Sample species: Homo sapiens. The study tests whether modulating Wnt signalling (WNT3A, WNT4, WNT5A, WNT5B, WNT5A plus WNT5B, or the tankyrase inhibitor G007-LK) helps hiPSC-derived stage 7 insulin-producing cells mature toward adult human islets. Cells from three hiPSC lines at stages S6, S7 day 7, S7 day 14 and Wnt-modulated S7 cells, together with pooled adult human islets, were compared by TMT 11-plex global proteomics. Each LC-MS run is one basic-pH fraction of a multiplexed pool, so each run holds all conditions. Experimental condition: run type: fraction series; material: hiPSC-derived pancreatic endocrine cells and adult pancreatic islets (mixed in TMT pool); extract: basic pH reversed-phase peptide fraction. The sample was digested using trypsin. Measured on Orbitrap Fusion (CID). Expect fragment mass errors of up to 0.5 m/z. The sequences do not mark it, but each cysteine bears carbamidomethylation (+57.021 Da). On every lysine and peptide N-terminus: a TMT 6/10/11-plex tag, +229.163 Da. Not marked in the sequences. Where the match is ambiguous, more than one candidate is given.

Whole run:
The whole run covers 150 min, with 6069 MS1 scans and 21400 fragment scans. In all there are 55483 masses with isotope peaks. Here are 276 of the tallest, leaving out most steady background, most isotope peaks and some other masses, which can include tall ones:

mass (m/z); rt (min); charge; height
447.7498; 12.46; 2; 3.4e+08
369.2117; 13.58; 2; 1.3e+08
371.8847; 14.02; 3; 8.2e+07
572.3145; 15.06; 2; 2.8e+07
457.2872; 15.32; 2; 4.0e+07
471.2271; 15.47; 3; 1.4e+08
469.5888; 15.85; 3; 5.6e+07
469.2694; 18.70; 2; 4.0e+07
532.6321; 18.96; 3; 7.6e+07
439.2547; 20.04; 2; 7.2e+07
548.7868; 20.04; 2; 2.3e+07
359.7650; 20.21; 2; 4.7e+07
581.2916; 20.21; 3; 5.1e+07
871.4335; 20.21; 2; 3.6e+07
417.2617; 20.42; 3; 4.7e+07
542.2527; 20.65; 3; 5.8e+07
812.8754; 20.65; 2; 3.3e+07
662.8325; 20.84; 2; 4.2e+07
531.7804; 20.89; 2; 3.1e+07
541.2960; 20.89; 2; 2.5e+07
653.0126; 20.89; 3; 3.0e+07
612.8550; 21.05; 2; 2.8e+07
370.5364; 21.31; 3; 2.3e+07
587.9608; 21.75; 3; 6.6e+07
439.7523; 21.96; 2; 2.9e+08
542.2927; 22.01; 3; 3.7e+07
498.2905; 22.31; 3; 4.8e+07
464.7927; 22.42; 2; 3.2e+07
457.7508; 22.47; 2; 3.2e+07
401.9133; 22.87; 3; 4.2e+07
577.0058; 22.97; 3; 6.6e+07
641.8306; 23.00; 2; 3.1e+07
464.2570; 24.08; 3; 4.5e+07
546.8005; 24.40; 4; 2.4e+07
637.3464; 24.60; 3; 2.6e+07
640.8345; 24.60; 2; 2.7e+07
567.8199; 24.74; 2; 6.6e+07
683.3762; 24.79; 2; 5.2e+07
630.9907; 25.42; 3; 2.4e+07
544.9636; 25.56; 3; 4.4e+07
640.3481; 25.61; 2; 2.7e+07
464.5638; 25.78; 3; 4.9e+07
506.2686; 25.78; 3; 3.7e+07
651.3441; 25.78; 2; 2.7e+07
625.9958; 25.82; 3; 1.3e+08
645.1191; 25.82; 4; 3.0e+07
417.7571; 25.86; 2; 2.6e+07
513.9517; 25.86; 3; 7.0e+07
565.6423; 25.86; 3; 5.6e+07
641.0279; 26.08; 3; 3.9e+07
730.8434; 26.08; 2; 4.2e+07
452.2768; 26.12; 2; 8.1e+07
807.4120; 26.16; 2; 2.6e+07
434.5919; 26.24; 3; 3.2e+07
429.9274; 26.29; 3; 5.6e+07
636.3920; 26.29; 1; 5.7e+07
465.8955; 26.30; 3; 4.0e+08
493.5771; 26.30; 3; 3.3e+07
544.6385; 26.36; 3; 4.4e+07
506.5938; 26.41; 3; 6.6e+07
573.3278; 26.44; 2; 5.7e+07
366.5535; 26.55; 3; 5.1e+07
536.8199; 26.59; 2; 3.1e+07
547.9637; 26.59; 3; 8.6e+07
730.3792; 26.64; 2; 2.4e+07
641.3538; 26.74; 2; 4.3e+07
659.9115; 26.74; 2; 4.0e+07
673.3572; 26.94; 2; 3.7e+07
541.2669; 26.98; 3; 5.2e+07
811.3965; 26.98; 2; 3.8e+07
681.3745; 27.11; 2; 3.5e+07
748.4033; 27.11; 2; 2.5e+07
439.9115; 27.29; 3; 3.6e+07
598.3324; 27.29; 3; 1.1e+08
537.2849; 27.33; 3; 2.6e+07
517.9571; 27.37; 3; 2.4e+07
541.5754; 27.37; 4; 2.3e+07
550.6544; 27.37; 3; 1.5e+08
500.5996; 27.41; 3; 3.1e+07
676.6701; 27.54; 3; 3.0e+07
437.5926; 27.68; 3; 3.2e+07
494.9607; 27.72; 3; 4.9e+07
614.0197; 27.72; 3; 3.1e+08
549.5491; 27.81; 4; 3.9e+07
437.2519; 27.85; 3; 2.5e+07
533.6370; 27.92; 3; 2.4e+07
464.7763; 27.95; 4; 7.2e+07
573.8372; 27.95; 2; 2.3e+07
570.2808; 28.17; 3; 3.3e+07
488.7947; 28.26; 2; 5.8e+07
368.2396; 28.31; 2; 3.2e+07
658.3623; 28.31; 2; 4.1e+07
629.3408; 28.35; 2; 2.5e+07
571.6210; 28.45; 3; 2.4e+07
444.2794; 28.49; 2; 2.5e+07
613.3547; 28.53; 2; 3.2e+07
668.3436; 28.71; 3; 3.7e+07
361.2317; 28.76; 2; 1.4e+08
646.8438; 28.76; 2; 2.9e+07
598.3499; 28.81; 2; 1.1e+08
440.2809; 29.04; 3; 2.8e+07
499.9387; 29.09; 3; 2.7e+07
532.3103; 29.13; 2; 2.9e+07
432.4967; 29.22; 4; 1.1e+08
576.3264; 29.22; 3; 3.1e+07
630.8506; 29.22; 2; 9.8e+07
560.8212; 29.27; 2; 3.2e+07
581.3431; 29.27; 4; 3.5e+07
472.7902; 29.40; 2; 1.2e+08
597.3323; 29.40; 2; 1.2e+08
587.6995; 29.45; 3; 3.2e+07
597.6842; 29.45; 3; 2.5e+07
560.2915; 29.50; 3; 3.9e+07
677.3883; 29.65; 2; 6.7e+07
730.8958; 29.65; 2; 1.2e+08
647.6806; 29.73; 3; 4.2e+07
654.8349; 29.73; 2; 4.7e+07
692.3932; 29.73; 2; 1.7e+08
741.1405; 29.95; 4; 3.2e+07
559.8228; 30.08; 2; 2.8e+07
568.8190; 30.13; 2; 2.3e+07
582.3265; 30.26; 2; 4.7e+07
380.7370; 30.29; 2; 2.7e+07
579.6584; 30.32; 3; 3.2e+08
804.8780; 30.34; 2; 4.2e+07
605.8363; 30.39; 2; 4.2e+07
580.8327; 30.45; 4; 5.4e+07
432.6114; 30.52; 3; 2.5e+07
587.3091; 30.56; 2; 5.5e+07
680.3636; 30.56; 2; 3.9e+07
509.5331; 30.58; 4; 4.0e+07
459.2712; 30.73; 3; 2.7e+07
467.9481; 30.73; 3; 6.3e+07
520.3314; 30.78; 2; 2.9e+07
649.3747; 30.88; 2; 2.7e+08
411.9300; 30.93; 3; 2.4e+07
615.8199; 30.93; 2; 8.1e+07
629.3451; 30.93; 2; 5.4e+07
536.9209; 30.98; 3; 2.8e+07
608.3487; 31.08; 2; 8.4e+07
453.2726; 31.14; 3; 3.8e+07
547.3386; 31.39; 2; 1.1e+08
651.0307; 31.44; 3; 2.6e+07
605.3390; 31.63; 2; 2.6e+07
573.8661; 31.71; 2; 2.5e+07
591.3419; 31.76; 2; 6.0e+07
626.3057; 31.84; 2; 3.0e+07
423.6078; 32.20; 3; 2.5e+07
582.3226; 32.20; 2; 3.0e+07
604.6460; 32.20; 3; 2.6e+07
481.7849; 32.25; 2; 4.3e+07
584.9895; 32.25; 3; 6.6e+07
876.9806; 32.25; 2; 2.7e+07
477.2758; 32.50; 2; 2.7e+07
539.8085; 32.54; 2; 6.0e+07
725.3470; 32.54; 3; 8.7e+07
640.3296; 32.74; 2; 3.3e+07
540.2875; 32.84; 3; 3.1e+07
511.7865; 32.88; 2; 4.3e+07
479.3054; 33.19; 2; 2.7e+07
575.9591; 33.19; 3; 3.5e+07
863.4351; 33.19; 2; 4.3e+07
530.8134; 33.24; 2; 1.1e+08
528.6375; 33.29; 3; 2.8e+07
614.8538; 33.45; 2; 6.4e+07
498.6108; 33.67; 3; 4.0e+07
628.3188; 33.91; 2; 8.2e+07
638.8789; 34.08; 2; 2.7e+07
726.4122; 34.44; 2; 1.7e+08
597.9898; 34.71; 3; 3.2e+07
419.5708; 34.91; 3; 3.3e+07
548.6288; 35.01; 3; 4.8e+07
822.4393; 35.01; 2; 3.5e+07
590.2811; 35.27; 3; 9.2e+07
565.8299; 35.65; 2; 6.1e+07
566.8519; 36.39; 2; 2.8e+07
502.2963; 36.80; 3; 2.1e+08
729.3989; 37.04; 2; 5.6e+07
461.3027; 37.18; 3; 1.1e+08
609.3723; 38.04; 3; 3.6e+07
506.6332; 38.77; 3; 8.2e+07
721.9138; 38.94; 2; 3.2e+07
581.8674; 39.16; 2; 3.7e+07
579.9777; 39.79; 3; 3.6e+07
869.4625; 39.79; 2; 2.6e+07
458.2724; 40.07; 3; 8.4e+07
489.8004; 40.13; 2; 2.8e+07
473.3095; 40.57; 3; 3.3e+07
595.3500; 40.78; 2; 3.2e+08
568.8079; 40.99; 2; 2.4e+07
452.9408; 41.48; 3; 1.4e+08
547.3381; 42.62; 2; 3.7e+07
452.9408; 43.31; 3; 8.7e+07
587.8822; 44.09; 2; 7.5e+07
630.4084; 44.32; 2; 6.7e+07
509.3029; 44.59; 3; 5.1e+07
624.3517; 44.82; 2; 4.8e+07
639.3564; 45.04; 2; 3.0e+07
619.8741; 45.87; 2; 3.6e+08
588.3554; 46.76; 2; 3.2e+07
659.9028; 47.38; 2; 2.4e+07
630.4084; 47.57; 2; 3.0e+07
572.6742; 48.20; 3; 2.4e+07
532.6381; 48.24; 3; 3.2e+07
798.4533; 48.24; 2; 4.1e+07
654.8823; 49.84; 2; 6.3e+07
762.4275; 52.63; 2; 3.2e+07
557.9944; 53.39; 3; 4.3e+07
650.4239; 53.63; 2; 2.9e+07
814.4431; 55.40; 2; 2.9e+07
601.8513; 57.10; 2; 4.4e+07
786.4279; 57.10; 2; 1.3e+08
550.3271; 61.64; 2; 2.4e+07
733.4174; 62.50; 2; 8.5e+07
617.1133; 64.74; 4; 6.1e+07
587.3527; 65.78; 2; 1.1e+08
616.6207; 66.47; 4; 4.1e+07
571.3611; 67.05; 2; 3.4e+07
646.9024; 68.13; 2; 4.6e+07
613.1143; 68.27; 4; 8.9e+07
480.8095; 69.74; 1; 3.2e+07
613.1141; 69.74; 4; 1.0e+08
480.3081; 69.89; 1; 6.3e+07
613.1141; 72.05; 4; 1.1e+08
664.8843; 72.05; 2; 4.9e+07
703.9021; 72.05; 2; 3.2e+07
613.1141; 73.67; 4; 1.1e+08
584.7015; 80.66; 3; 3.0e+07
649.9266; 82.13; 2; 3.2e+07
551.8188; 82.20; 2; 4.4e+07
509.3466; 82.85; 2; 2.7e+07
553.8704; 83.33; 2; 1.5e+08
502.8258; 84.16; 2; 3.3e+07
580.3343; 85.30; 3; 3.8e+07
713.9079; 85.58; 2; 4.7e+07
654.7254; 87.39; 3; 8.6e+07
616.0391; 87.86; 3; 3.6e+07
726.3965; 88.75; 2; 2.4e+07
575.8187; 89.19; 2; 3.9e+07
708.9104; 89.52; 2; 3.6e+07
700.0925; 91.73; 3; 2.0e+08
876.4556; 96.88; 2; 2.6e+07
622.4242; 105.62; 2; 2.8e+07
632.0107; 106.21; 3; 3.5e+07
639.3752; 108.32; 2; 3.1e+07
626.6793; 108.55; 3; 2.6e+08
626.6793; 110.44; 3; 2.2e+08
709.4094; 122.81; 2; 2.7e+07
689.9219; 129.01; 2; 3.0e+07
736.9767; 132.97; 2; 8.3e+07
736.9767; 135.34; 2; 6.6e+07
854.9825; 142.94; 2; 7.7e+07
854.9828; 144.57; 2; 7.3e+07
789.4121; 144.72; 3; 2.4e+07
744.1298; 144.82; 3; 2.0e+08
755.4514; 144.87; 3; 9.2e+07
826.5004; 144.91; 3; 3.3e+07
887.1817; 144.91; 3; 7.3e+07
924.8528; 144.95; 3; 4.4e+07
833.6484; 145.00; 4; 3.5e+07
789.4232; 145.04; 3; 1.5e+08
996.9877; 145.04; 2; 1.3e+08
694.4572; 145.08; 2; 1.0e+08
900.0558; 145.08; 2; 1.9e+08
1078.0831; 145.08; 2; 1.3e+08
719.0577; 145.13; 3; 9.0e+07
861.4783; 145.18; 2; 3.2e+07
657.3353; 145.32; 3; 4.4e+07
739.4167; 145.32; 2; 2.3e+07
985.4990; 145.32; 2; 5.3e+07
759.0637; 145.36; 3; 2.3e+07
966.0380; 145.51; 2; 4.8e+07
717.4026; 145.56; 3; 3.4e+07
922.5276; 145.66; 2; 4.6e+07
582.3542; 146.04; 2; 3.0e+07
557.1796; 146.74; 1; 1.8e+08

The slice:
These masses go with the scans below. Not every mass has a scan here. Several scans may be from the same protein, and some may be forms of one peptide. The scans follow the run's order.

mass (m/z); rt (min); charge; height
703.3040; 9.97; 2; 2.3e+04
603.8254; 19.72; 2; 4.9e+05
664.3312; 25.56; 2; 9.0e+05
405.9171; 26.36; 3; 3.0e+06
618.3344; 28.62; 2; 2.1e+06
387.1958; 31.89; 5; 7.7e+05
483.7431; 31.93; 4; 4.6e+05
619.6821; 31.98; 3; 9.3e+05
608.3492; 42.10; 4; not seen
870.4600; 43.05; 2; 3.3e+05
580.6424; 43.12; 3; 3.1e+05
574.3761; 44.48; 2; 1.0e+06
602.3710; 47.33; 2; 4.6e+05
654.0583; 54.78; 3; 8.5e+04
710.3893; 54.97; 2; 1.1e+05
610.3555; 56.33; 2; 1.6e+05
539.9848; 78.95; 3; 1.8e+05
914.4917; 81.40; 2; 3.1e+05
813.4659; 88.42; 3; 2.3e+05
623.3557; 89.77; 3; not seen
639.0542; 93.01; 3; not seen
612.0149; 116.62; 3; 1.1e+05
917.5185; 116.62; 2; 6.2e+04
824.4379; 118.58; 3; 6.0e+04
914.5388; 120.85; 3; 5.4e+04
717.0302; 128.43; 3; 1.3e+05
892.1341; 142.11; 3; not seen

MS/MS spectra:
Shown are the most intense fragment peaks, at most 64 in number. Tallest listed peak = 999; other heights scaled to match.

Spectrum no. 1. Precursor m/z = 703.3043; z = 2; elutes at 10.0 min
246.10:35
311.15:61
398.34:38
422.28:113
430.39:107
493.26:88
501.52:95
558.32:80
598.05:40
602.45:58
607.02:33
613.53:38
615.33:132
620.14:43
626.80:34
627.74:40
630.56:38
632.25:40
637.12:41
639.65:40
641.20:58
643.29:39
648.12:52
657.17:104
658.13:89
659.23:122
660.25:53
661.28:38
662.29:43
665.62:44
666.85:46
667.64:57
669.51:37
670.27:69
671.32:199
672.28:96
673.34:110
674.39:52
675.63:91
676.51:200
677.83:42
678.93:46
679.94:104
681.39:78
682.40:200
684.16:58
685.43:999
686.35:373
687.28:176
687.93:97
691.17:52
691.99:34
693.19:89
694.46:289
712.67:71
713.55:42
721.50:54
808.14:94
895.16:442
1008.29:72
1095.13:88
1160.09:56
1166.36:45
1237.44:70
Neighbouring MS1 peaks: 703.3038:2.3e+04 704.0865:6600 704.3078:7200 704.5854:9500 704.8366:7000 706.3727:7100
Best hit: no peptide assigned

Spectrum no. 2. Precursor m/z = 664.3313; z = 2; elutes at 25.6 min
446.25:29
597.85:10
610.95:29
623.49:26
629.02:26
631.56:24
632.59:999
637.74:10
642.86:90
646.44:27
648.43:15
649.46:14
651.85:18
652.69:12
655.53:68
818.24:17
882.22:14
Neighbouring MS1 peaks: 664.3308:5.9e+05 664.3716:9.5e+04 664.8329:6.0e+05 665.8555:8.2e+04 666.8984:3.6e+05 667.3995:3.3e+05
Best hit: TDCVM(ox)ISTR
Estimated confidence: fairly confident
From: TLC domain-containing protein 3A (TLCD3A, Q8TBR7)
Fragment assignments: y5 at 623.49; b2 at 446.25; precursor-H2O++ at 655.53

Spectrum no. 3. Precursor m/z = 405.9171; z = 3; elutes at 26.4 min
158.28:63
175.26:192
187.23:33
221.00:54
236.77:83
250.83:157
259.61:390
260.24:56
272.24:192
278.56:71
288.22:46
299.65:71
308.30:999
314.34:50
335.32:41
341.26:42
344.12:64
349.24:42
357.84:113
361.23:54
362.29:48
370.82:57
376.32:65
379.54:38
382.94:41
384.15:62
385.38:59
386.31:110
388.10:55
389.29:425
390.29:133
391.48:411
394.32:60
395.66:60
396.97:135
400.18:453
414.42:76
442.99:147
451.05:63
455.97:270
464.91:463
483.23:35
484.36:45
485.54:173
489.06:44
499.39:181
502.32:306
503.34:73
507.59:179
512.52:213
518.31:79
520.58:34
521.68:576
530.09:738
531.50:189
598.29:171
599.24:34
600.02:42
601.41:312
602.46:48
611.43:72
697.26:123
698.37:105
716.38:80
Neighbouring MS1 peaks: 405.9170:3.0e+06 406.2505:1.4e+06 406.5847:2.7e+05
Best hit: NRDVITLR
Estimated confidence: confident
From: START domain-containing protein 10 (STARD10, Q9Y365)
Fragment assignments: y1 at 175.26; y2 at 288.22; y3 at 389.29; y4 at 502.32; y5 at 601.41; y6 at 716.38; b1 at 344.12; b2++ at 250.83; b3++ at 308.30; b4++ at 357.84; b5++ at 414.42; b6++ at 464.91; b7++ at 521.68; b3-NH3 at 598.29; b6-H2O++ at 455.97; b7-H2O++ at 512.52; precursor-H2O+++ at 400.18; y3 iso1 at 390.29; y4 iso1 at 503.34; b3-NH3 iso1 at 599.24; y5 iso1 at 602.46

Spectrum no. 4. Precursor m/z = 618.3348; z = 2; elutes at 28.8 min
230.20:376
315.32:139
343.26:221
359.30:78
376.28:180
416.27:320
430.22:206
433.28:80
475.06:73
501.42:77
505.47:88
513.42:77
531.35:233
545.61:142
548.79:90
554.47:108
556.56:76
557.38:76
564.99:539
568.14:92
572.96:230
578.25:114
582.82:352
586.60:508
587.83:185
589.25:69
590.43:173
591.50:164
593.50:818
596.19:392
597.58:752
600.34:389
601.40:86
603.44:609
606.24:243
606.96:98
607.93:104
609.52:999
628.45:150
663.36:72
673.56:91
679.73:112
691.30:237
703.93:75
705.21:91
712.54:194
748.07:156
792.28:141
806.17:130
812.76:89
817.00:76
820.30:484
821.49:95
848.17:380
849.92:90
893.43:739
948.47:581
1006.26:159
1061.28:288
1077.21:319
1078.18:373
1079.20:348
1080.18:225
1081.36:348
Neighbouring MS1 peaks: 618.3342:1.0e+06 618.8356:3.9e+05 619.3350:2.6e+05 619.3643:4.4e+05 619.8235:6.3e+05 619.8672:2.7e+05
Best hit: LSTCEQLR
Estimated confidence: confident
From: Phosphatidylinositol N-acetylglucosaminyltransferase subunit Q (PIGQ, Q9BRB3)
Fragment assignments: y3 at 416.27; y5 at 705.21; y7 at 893.43; b1 at 343.26; b2 at 430.22; b3 at 531.35; b4 at 691.30; b5 at 820.30; b6 at 948.47; b3-H2O at 513.42; a1 at 315.32; a4 at 663.36; precursor-H2O++ at 609.52; b5 iso1 at 821.49

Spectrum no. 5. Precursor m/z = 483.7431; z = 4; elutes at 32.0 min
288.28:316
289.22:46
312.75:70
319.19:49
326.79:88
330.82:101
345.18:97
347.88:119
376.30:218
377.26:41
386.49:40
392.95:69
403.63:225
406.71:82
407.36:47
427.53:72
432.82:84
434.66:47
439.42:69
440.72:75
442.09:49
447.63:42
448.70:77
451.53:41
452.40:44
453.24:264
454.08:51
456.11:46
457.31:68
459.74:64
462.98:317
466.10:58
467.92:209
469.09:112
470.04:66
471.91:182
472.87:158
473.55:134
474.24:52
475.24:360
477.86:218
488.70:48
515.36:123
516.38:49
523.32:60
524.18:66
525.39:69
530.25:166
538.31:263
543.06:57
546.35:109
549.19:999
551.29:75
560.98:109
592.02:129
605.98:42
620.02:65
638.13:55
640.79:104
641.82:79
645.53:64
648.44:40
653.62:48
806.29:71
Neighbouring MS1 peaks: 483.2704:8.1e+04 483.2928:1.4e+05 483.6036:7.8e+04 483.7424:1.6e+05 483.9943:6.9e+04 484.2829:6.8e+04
Best hit: N(deam)GLHCAFAHGPHDLR
Estimated confidence: confident
From: RING finger protein unkempt homolog (UNK, Q9C0B0)
Fragment assignments: y2 at 288.28; y6++ at 347.88; y10++ at 560.98; y11++ at 640.79; y12+++ at 473.55; y14+++ at 530.25; b1 at 345.18; b3 at 515.36; b4++ at 326.79; b5++ at 406.71; b10+++ at 432.82; b13+++ at 549.19; b3 iso1 at 516.38

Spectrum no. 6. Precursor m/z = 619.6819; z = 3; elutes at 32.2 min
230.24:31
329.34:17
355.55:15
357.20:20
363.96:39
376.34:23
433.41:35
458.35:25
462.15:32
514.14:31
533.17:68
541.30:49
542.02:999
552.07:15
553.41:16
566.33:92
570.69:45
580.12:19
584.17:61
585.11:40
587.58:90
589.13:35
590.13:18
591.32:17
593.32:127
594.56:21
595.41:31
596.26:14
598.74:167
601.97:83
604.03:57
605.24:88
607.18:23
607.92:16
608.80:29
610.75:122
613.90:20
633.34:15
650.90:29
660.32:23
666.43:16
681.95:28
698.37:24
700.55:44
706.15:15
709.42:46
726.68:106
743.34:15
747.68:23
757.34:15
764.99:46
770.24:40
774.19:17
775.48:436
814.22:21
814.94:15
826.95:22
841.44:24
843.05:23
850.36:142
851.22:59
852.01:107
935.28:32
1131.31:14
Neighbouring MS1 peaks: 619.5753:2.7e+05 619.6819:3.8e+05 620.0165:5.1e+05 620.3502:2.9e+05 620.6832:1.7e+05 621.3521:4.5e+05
Best hit: VETTDCPVPPKR
Estimated confidence: confident
From: Structural maintenance of chromosomes flexible hinge domain-containing protein 1 (SMCHD1, A6NHR9)
Fragment assignments: y4 at 726.68; y7++ at 542.02; y10++ at 700.55; y11++ at 764.99; b2 at 458.35; b4 at 660.32; b5 at 775.48; b6 at 935.28; b8++ at 566.33; y4-NH3 at 709.42; b3-H2O at 541.30

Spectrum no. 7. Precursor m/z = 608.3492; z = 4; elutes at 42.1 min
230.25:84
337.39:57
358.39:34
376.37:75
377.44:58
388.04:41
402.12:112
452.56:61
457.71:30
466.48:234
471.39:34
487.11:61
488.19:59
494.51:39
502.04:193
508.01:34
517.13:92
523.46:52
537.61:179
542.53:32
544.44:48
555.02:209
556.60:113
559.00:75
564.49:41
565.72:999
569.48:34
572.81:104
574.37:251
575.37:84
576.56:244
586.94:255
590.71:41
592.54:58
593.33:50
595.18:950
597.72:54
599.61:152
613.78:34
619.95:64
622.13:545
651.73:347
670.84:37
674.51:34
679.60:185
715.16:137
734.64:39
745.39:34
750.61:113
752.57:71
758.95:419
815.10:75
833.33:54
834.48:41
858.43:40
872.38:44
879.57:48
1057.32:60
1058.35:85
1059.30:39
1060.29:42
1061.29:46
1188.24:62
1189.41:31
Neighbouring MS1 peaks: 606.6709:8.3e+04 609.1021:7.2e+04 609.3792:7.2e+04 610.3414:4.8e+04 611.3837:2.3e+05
Best hit: RSAEEEAADLPTKPTK
Estimated confidence: confident
From: PEST proteolytic signal-containing nuclear protein (PCNP, Q8WW12)
Fragment assignments: y1 at 376.37; y3 at 574.37; y5++ at 517.13; y6++ at 565.72; y7++ at 622.13; y8++ at 679.60; y9++ at 715.16; y11++ at 815.10; y12++ at 879.57; y12+++ at 586.94; b3 at 544.44; b4++ at 337.39; b5++ at 402.12; b7++ at 502.04; b8++ at 537.61; b9++ at 595.18; b10++ at 651.73; b6++ or y4++ at 466.48; y10++ or b12++ at 750.61; y3 iso1 at 575.37

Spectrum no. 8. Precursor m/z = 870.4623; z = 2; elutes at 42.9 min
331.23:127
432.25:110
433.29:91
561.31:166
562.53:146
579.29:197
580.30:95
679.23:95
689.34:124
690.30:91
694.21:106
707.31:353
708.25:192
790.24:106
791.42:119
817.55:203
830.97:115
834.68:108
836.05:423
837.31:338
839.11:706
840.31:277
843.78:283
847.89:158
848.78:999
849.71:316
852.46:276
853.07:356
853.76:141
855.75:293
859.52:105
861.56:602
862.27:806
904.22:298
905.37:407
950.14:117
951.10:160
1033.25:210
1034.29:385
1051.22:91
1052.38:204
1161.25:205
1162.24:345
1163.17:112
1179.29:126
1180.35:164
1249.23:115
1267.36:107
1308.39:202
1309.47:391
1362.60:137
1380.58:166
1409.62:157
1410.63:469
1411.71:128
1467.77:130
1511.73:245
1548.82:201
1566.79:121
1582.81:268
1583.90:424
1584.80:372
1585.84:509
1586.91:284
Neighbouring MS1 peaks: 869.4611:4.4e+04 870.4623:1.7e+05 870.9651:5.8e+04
Best hit: TTFQENTQSISVR
Estimated confidence: confident
From: Structural maintenance of chromosomes flexible hinge domain-containing protein 1 (SMCHD1, A6NHR9)
Fragment assignments: y6 at 689.34; y7 at 790.24; y8 at 904.22; y9 at 1033.25; y11 at 1308.39; y12 at 1409.62; b1 at 331.23; b2 at 432.25; b3 at 579.29; b4 at 707.31; b5 at 836.05; b6 at 950.14; b7 at 1051.22; b8 at 1179.29; b7-NH3 at 1034.29; b10-NH3 at 1362.60; a4 at 679.23; y5 or b3-H2O at 561.31; y10 or b8-H2O at 1161.25; precursor-H2O++ at 861.56; precursor-NH3++ at 862.27; b3 iso1 at 580.30; b4 iso1 at 708.25

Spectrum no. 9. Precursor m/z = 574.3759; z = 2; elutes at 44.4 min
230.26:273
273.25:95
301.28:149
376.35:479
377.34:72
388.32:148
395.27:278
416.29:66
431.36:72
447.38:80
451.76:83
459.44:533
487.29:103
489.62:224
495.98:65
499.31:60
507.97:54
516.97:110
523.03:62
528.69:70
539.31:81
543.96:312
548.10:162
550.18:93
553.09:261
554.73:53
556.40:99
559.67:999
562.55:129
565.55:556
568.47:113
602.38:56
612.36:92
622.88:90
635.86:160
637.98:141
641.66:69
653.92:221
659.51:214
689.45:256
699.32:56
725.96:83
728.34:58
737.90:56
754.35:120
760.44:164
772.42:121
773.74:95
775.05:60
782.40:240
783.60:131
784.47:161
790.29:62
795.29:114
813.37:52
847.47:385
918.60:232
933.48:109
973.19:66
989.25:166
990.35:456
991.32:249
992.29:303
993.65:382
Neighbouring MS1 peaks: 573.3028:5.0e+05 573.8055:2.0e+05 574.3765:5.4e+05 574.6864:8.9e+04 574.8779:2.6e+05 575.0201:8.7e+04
Best hit: ASAISIK
Estimated confidence: tentative
From: PEST proteolytic signal-containing nuclear protein (PCNP, Q8WW12), if the peptide is right
Fragment assignments: y1 at 376.35; y2 at 489.62; y4 at 689.45; y5 at 760.44; y6 at 847.47; b1 at 301.28; b2 at 388.32; b3 at 459.44; b5 at 659.51; b6 at 772.42; a1 at 273.25; a3 at 431.36; precursor-H2O++ at 565.55; y1 iso1 at 377.34

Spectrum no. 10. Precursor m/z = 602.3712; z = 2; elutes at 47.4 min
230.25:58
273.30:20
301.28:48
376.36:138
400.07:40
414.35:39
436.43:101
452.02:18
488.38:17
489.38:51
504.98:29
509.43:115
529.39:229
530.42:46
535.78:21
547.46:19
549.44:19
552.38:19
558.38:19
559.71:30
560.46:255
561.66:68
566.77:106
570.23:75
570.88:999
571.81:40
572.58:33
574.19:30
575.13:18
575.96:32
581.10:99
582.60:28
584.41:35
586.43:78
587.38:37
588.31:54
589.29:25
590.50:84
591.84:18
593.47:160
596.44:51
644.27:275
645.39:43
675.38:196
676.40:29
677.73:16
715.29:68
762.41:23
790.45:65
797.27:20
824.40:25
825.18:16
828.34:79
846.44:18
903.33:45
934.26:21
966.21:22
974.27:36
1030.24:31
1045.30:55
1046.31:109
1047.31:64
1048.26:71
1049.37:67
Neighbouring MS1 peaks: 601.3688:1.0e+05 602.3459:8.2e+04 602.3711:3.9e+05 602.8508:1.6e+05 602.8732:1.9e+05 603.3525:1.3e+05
Best hit: ALDDAIK
Estimated confidence: confident
From: Tetratricopeptide repeat protein 28 (TTC28, Q96AY4)
Fragment assignments: y1 at 376.36; y2 at 489.38; y3 at 560.46; y4 at 675.38; y5 at 790.45; b1 at 301.28; b2 at 414.35; b3 at 529.39; b4 at 644.27; b5 at 715.29; b6 at 828.34; a1 at 273.30; precursor-H2O++ at 593.47; b3 iso1 at 530.42; y3 iso1 at 561.66; b4 iso1 at 645.39; y4 iso1 at 676.40

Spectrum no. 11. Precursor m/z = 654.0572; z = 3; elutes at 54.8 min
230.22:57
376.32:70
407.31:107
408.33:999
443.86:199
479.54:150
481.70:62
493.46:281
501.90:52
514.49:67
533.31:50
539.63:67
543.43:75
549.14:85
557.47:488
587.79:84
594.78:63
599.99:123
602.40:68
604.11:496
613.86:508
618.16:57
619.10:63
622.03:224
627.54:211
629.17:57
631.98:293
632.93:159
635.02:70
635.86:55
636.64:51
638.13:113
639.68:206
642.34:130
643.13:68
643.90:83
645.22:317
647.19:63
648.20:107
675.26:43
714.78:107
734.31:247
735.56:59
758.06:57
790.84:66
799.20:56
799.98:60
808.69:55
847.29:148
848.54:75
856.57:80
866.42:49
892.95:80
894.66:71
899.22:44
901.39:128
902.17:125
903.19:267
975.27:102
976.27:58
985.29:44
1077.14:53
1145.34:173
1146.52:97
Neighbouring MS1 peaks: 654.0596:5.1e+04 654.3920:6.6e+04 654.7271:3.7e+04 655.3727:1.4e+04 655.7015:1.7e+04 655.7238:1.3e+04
Best hit: KIDAVQLSNSTVAR
Estimated confidence: confident
From: Zinc finger BED domain-containing protein 5 (ZBED5, Q49AG3)
Fragment assignments: y5 at 533.31; y6 at 647.19; y7 at 734.31; y8 at 847.29; y9 at 975.27; y11 at 1145.34; b3++ at 408.33; b4++ at 443.86; b5++ at 493.46; b6++ at 557.47; b7++ at 613.86; b9++ at 714.78; b10++ at 758.06; y6-H2O at 629.17; y9 iso1 at 976.27; y11 iso1 at 1146.52

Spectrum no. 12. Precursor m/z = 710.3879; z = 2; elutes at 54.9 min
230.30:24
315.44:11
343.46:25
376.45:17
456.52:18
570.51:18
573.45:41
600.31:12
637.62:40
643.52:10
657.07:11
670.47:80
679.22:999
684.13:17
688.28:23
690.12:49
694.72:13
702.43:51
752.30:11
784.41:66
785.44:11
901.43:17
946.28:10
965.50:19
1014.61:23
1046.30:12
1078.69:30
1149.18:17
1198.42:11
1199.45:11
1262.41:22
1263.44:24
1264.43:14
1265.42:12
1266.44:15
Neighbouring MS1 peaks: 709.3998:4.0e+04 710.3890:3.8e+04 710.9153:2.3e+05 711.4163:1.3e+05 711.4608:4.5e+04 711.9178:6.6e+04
Best hit: unknown

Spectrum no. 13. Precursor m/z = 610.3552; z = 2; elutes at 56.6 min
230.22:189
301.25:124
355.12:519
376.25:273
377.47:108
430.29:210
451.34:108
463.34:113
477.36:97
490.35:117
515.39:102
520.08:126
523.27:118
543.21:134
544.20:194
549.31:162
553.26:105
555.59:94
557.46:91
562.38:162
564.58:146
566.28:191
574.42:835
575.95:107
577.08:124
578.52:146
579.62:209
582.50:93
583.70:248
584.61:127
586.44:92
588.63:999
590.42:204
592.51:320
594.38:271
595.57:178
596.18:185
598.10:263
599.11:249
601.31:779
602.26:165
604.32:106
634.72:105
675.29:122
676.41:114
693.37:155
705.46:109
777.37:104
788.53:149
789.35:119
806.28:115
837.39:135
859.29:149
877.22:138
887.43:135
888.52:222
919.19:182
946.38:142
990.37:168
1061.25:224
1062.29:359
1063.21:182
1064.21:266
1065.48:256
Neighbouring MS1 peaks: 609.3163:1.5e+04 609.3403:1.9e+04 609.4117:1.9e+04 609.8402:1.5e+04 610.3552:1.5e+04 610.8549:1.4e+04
Best hit: ALTCLASVR
Estimated confidence: fairly confident
From: Zinc finger protein 627 (ZNF627, Q7L945)
Fragment assignments: y6 at 705.46; y7 at 806.28; b1 at 301.25; b3 at 515.39; b4 at 675.29; b5 at 788.53; b7 at 946.38; precursor-H2O++ at 601.31

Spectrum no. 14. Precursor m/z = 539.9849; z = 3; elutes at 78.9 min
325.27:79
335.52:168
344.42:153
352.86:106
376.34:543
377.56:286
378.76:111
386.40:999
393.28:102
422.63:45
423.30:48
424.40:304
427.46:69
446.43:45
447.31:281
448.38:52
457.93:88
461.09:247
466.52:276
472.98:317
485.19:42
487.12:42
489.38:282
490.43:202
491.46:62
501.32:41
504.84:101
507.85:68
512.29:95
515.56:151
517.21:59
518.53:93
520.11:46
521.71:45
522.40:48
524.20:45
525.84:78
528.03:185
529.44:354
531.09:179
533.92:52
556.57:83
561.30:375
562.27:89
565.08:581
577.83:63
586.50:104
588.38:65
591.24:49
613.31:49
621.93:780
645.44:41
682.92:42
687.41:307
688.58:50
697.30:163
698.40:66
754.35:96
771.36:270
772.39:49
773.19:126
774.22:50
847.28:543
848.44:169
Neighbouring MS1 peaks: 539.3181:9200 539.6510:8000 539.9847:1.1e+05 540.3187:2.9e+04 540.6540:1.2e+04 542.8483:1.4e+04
Best hit: SALSVCPLNAK
Estimated confidence: confident
From: Protein O-mannosyl-transferase TMTC4 (TMTC4, Q5T4D3)
Fragment assignments: y1 at 376.34; y2 at 447.31; y3 at 561.30; y5 at 771.36; y5++ at 386.40; y6++ at 466.52; b3 at 501.32; b4 at 588.38; b5 at 687.41; b5++ at 344.42; b6 at 847.28; b6++ at 424.40; b7++ at 472.98; b8++ at 529.44; b9++ at 586.50; b10++ at 621.93; y2 iso1 at 448.38; y3 iso1 at 562.27; b5 iso1 at 688.58; y5 iso1 at 772.39; b6 iso1 at 848.44

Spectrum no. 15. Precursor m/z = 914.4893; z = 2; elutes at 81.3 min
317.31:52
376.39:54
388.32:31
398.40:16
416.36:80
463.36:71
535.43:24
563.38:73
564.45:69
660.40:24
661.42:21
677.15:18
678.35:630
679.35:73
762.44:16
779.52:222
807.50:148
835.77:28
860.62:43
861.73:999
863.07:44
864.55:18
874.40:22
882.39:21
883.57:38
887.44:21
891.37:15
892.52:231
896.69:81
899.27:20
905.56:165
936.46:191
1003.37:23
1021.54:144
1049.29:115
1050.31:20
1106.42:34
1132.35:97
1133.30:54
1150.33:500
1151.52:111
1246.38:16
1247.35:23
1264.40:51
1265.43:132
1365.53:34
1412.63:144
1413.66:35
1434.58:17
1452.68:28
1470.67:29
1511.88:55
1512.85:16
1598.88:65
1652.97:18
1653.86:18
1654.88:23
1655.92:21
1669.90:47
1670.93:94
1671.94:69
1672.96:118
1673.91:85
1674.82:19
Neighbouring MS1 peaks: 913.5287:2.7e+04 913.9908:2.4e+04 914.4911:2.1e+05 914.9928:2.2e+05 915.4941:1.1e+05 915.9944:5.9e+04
Best hit: SVFDEELTNTSK
Estimated confidence: confident
From: Probable ATP-dependent RNA helicase DDX27 (DDX27, Q96GQ7)
Fragment assignments: y1 at 376.39; y2 at 463.36; y5 at 779.52; y6 at 892.52; y7 at 1021.54; y9 at 1265.43; y10 at 1412.63; y11 at 1511.88; b1 at 317.31; b2 at 416.36; b3 at 563.38; b5 at 807.50; b6 at 936.46; b7 at 1049.29; b10 at 1365.53; b11 at 1452.68; y5-NH3 at 762.44; y6-H2O at 874.40; a2 at 388.32; a3 at 535.43; y4 or b4 at 678.35; y8 or b8 at 1150.33; precursor-H2O++ at 905.56; b7 iso1 at 1050.31; y10 iso1 at 1413.66; y11 iso1 at 1512.85

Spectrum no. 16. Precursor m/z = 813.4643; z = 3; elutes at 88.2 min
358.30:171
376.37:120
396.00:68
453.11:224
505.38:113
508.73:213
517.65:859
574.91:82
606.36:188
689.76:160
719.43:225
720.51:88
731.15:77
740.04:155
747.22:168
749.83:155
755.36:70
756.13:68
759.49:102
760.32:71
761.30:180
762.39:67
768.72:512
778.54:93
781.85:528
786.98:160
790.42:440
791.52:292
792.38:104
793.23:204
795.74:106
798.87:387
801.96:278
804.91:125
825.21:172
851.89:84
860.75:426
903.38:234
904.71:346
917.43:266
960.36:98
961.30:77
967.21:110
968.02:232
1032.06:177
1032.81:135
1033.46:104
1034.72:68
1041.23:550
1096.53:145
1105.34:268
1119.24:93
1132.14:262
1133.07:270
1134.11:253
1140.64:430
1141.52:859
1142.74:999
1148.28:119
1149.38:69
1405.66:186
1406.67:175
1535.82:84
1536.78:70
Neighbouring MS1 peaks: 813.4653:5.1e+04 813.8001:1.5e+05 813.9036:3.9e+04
Best hit: QFTLALGTTQDENGKK
Estimated confidence: confident
From: Sphingomyelin phosphodiesterase 4 (SMPD4, Q9NXE4)
Fragment assignments: y1 at 376.37; y4 at 904.71; y4++ at 453.11; y5 at 1033.46; y5++ at 517.65; y6++ at 574.91; y8++ at 689.76; y9++ at 740.04; y10 at 1535.82; y10++ at 768.72; y12++ at 860.75; y13++ at 917.43; y14++ at 968.02; y15++ at 1041.23; b2 at 505.38; b3 at 606.36; b4 at 719.43; b6 at 903.38; b7 at 960.36; b11 at 1405.66; y9-H2O++ at 731.15; b1 or y1-H2O at 358.30; y3 or b5 at 790.42; y11++ or b13++ at 825.21; b15++ or y15-H2O++ at 1032.06; b4 iso1 at 720.51; b7 iso1 at 961.30; b11 iso1 at 1406.67; y10 iso1 at 1536.78

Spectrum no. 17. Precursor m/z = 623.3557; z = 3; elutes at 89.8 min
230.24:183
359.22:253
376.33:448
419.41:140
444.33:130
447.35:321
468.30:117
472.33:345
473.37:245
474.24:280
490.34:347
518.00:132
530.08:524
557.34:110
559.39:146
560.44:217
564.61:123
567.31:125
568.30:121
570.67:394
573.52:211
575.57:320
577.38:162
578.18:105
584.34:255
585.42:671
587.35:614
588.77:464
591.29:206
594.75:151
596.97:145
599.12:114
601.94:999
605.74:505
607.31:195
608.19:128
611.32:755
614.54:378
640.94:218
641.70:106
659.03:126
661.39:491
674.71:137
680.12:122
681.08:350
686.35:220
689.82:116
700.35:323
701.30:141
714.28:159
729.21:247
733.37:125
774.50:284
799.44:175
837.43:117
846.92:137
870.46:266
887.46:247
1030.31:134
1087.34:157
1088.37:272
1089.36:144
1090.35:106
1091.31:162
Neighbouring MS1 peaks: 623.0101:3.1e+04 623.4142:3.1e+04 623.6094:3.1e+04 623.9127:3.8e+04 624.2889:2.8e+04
Best hit: ILEETQSHLIAVER as its M+1 isotope
Estimated confidence: confident
From: Tetratricopeptide repeat protein 28 (TTC28, Q96AY4)
Fragment assignments: y4 at 474.24; y5 at 587.35; y6 at 700.35; y7 at 837.43; y7++ at 419.41; y10++ at 577.38; b3 at 585.42; b4 at 714.28; b8++ at 584.34; b9++ at 640.94; b11++ at 733.37; b13++ at 846.92; b3-H2O at 567.31; a3 at 557.34; y6 iso1 at 701.30

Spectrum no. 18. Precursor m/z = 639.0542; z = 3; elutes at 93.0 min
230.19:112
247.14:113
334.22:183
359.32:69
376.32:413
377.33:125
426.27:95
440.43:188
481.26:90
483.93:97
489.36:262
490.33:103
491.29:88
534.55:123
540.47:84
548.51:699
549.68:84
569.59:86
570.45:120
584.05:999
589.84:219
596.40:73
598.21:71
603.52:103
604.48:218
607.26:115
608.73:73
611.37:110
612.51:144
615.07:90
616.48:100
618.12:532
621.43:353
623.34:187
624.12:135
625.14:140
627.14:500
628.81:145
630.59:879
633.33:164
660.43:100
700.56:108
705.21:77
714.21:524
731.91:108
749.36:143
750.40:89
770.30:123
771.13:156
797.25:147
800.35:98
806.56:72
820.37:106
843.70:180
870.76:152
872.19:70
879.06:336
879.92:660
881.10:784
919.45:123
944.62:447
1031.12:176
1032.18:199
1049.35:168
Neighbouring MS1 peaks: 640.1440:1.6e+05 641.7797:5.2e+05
Best hit: YKESEALFLK
Estimated confidence: confident
From: Protein O-mannosyl-transferase TMTC4 (TMTC4, Q5T4D3)
Fragment assignments: y1 at 376.32; y2 at 489.36; y4 at 749.36; y5 at 820.37; b3++ at 440.43; b4++ at 483.93; b5++ at 548.51; b6++ at 584.05; b8++ at 714.21; y1-NH3 at 359.32; precursor-H2O+++ at 633.33; y1 iso1 at 377.33; y2 iso1 at 490.33

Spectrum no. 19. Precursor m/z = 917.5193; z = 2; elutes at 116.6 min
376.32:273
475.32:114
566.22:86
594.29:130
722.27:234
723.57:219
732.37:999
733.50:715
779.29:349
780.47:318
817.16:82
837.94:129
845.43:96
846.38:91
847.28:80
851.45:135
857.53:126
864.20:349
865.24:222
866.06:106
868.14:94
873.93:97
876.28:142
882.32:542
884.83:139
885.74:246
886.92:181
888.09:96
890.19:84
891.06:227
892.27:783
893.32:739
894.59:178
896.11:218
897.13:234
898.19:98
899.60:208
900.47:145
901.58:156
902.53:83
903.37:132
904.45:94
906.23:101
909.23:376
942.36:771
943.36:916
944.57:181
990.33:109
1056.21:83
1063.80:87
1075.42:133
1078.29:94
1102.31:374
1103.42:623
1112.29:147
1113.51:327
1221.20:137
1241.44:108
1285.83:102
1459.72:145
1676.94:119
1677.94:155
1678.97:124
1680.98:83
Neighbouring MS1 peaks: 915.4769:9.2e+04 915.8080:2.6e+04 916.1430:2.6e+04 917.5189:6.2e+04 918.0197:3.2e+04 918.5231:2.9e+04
Best hit: SNYQGLPLPCVK
Estimated confidence: confident
From: SRSF protein kinase 1 (SRPK1, Q96SB4)
Fragment assignments: y1 at 376.32; y2 at 475.32; y4 at 732.37; y5 at 845.43; y6 at 942.36; b3 at 594.29; b4 at 722.27; b5 at 779.29; b6 at 892.27; b8 at 1102.31; a3 at 566.22; precursor-NH3++ at 909.23

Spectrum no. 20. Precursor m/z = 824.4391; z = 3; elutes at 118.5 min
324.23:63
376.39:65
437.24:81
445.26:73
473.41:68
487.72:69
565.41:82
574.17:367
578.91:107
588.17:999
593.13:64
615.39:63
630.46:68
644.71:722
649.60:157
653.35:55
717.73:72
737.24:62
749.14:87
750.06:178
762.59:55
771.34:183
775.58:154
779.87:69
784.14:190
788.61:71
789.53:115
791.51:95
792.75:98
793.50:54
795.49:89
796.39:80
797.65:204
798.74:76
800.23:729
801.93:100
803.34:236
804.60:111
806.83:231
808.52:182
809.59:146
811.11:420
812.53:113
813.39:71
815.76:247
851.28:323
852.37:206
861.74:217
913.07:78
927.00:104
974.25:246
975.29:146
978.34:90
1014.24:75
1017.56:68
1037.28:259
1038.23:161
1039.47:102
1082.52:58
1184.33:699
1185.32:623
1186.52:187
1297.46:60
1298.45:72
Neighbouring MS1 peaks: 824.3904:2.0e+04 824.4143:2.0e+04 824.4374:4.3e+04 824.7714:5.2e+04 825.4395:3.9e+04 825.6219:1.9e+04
Best hit: QSPPPDWHLPLPQEKDE
Estimated confidence: fairly confident
From: Synaptic plasticity regulator PANTS (C22orf39, Q6P5X5)
Fragment assignments: y4 at 749.14; y6 at 974.25; y6++ at 487.72; y8 at 1184.33; y9 at 1297.46; y9++ at 649.60; y10++ at 717.73; y11++ at 811.11; b2 at 445.26; b6 at 851.28; b7 at 1037.28; b8++ at 588.17; b9++ at 644.71; b12++ at 797.65; b13++ at 861.74; b16+++ at 775.58; y11-H2O++ at 801.93; b6 iso1 at 852.37; y6 iso1 at 975.29; b7 iso1 at 1038.23; y8 iso1 at 1185.32

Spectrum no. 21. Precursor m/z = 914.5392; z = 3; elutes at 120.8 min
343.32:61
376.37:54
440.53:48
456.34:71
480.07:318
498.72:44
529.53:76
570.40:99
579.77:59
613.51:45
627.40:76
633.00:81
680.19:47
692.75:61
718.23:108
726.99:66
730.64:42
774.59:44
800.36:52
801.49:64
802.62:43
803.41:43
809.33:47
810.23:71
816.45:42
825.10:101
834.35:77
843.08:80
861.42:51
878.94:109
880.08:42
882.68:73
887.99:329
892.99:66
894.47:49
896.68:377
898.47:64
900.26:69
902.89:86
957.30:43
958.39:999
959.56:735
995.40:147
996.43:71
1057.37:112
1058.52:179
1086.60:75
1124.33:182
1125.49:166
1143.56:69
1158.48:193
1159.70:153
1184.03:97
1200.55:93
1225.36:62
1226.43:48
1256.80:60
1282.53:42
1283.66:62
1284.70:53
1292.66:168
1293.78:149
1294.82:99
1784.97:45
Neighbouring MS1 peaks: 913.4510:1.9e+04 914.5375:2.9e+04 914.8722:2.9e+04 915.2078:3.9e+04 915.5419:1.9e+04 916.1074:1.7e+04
Best hit: LLNGPGDVETGTSITVPQKK
Estimated confidence: confident
From: Putative divalent cation/proton antiporter TMEM165 (TMEM165, Q9HC07)
Fragment assignments: y3 at 861.42; y4 at 958.39; y4++ at 480.07; y5 at 1057.37; y6 at 1158.48; y6++ at 579.77; y11++ at 809.33; y16++ at 1058.52; y17++ at 1086.60; y18++ at 1143.56; y19++ at 1200.55; b3 at 570.40; b8 at 995.40; b9 at 1124.33; b10 at 1225.36; b11 at 1282.53; b15++ at 843.08; b19++ at 1184.03; y4 iso1 at 959.56; b8 iso1 at 996.43; b10 iso1 at 1226.43

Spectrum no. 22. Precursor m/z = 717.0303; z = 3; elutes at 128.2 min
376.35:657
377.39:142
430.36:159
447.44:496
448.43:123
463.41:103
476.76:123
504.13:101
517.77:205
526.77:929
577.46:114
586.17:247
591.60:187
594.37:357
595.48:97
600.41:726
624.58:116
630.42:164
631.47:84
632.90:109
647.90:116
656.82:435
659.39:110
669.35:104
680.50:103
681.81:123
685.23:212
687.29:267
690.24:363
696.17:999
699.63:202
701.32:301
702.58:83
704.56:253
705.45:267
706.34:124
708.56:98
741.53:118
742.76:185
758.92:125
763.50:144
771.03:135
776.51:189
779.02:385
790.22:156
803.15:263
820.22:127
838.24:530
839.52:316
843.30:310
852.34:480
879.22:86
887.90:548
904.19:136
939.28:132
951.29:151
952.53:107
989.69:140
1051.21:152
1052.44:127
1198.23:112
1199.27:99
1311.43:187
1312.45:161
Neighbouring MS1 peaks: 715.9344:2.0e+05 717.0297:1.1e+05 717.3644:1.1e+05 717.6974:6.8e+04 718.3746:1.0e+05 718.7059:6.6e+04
Best hit: SLSLCNM(ox)FLDEM(ox)AK
Estimated confidence: confident
From: Nck-associated protein 1 (NCKAP1, Q9Y2A7)
Fragment assignments: y1 at 376.35; y2 at 447.44; y3 at 594.37; y5 at 838.24; y9++ at 680.50; b2 at 430.36; b4 at 630.42; b9++ at 656.82; b12++ at 852.34; b13++ at 887.90; y3-NH3 at 577.46; y1 iso1 at 377.39; y2 iso1 at 448.43; y3 iso1 at 595.48; b4 iso1 at 631.47

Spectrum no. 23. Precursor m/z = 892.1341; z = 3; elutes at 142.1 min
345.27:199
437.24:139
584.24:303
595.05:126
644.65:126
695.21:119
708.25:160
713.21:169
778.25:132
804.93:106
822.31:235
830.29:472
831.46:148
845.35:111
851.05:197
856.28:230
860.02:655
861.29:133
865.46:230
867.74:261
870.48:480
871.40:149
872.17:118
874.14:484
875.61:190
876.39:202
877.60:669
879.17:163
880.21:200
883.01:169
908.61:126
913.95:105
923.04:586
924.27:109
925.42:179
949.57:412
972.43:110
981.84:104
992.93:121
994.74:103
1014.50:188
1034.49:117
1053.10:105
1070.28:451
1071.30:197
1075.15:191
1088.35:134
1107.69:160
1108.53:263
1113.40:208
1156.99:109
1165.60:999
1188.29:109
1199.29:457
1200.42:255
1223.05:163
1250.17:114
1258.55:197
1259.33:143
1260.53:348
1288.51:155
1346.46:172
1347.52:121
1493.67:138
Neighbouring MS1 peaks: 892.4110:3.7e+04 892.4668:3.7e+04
Best hit: N(deam)DFGNFFGSAVTKPSSSVTPR
Estimated confidence: leaning
From: Zinc finger CCCH domain-containing protein 7A (ZC3H7A, Q8IWR0), if the peptide is right
Fragment assignments: y8 at 830.29; y15++ at 875.61; y15+++ at 584.24; y18++ at 1034.49; y19++ at 1108.53; y20++ at 1165.60; b1 at 345.27; b5 at 778.25; b6 at 925.42; b13++ at 923.04; b13-H2O++ at 913.95; b10++ or y10++ at 644.65; y8 iso1 at 831.46

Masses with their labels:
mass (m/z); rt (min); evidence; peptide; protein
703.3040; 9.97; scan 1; unknown; -
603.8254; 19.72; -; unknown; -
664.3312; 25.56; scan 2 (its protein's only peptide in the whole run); TDCVM(ox)ISTR; TLCD3A (rests on one peptide)
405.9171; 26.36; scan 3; NRDVITLR; STARD10
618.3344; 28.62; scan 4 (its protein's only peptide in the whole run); LSTCEQLR; PIGQ (rests on one peptide)
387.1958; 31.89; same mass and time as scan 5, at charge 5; N(deam)GLHCAFAHGPHDLR; UNK
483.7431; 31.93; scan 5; N(deam)GLHCAFAHGPHDLR; UNK
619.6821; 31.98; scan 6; VETTDCPVPPKR; SMCHD1
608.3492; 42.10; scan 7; RSAEEEAADLPTKPTK; PCNP
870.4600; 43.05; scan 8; TTFQENTQSISVR; SMCHD1
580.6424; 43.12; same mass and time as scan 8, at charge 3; TTFQENTQSISVR; SMCHD1
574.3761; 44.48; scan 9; ASAISIK (uncertain); PCNP, if the peptide is right
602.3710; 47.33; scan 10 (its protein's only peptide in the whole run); ALDDAIK; TTC28 (rests on one peptide)
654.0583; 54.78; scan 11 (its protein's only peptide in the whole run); KIDAVQLSNSTVAR; ZBED5 (rests on one peptide)
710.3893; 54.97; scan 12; unknown; -
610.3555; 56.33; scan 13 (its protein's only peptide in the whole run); ALTCLASVR; ZNF627 (rests on one peptide)
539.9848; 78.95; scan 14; SALSVCPLNAK; TMTC4
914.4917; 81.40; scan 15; SVFDEELTNTSK; DDX27
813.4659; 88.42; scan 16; QFTLALGTTQDENGKK; SMPD4
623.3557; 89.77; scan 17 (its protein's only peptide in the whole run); ILEETQSHLIAVER as its M+1 isotope; TTC28 (rests on one peptide)
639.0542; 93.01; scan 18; YKESEALFLK; TMTC4
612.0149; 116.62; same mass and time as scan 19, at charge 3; SNYQGLPLPCVK; SRPK1
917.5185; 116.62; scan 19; SNYQGLPLPCVK; SRPK1
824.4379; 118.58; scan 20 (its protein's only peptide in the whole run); QSPPPDWHLPLPQEKDE; C22orf39 (rests on one peptide)
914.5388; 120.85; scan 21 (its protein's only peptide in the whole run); LLNGPGDVETGTSITVPQKK; TMEM165 (rests on one peptide)
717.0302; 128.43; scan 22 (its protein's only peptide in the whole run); SLSLCNM(ox)FLDEM(ox)AK; NCKAP1 (rests on one peptide)
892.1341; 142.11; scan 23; N(deam)DFGNFFGSAVTKPSSSVTPR (uncertain); ZC3H7A, if the peptide is right

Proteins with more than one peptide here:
- Scans 6 and 8: 2 peptides of Structural maintenance of chromosomes flexible hinge domain-containing protein 1 (SMCHD1, A6NHR9). These scans cover residues 1208-1220 and 1977-1988 of its 2005 residues.
- Scans 10 and 17: 2 peptides of Tetratricopeptide repeat protein 28 (TTC28, Q96AY4). These scans cover residues 111-117 and 2166-2179 of its 2481 residues.
- Scans 14 and 18: 2 peptides of Protein O-mannosyl-transferase TMTC4 (TMTC4, Q5T4D3). These scans cover residues 473-483 and 668-677 of its 741 residues.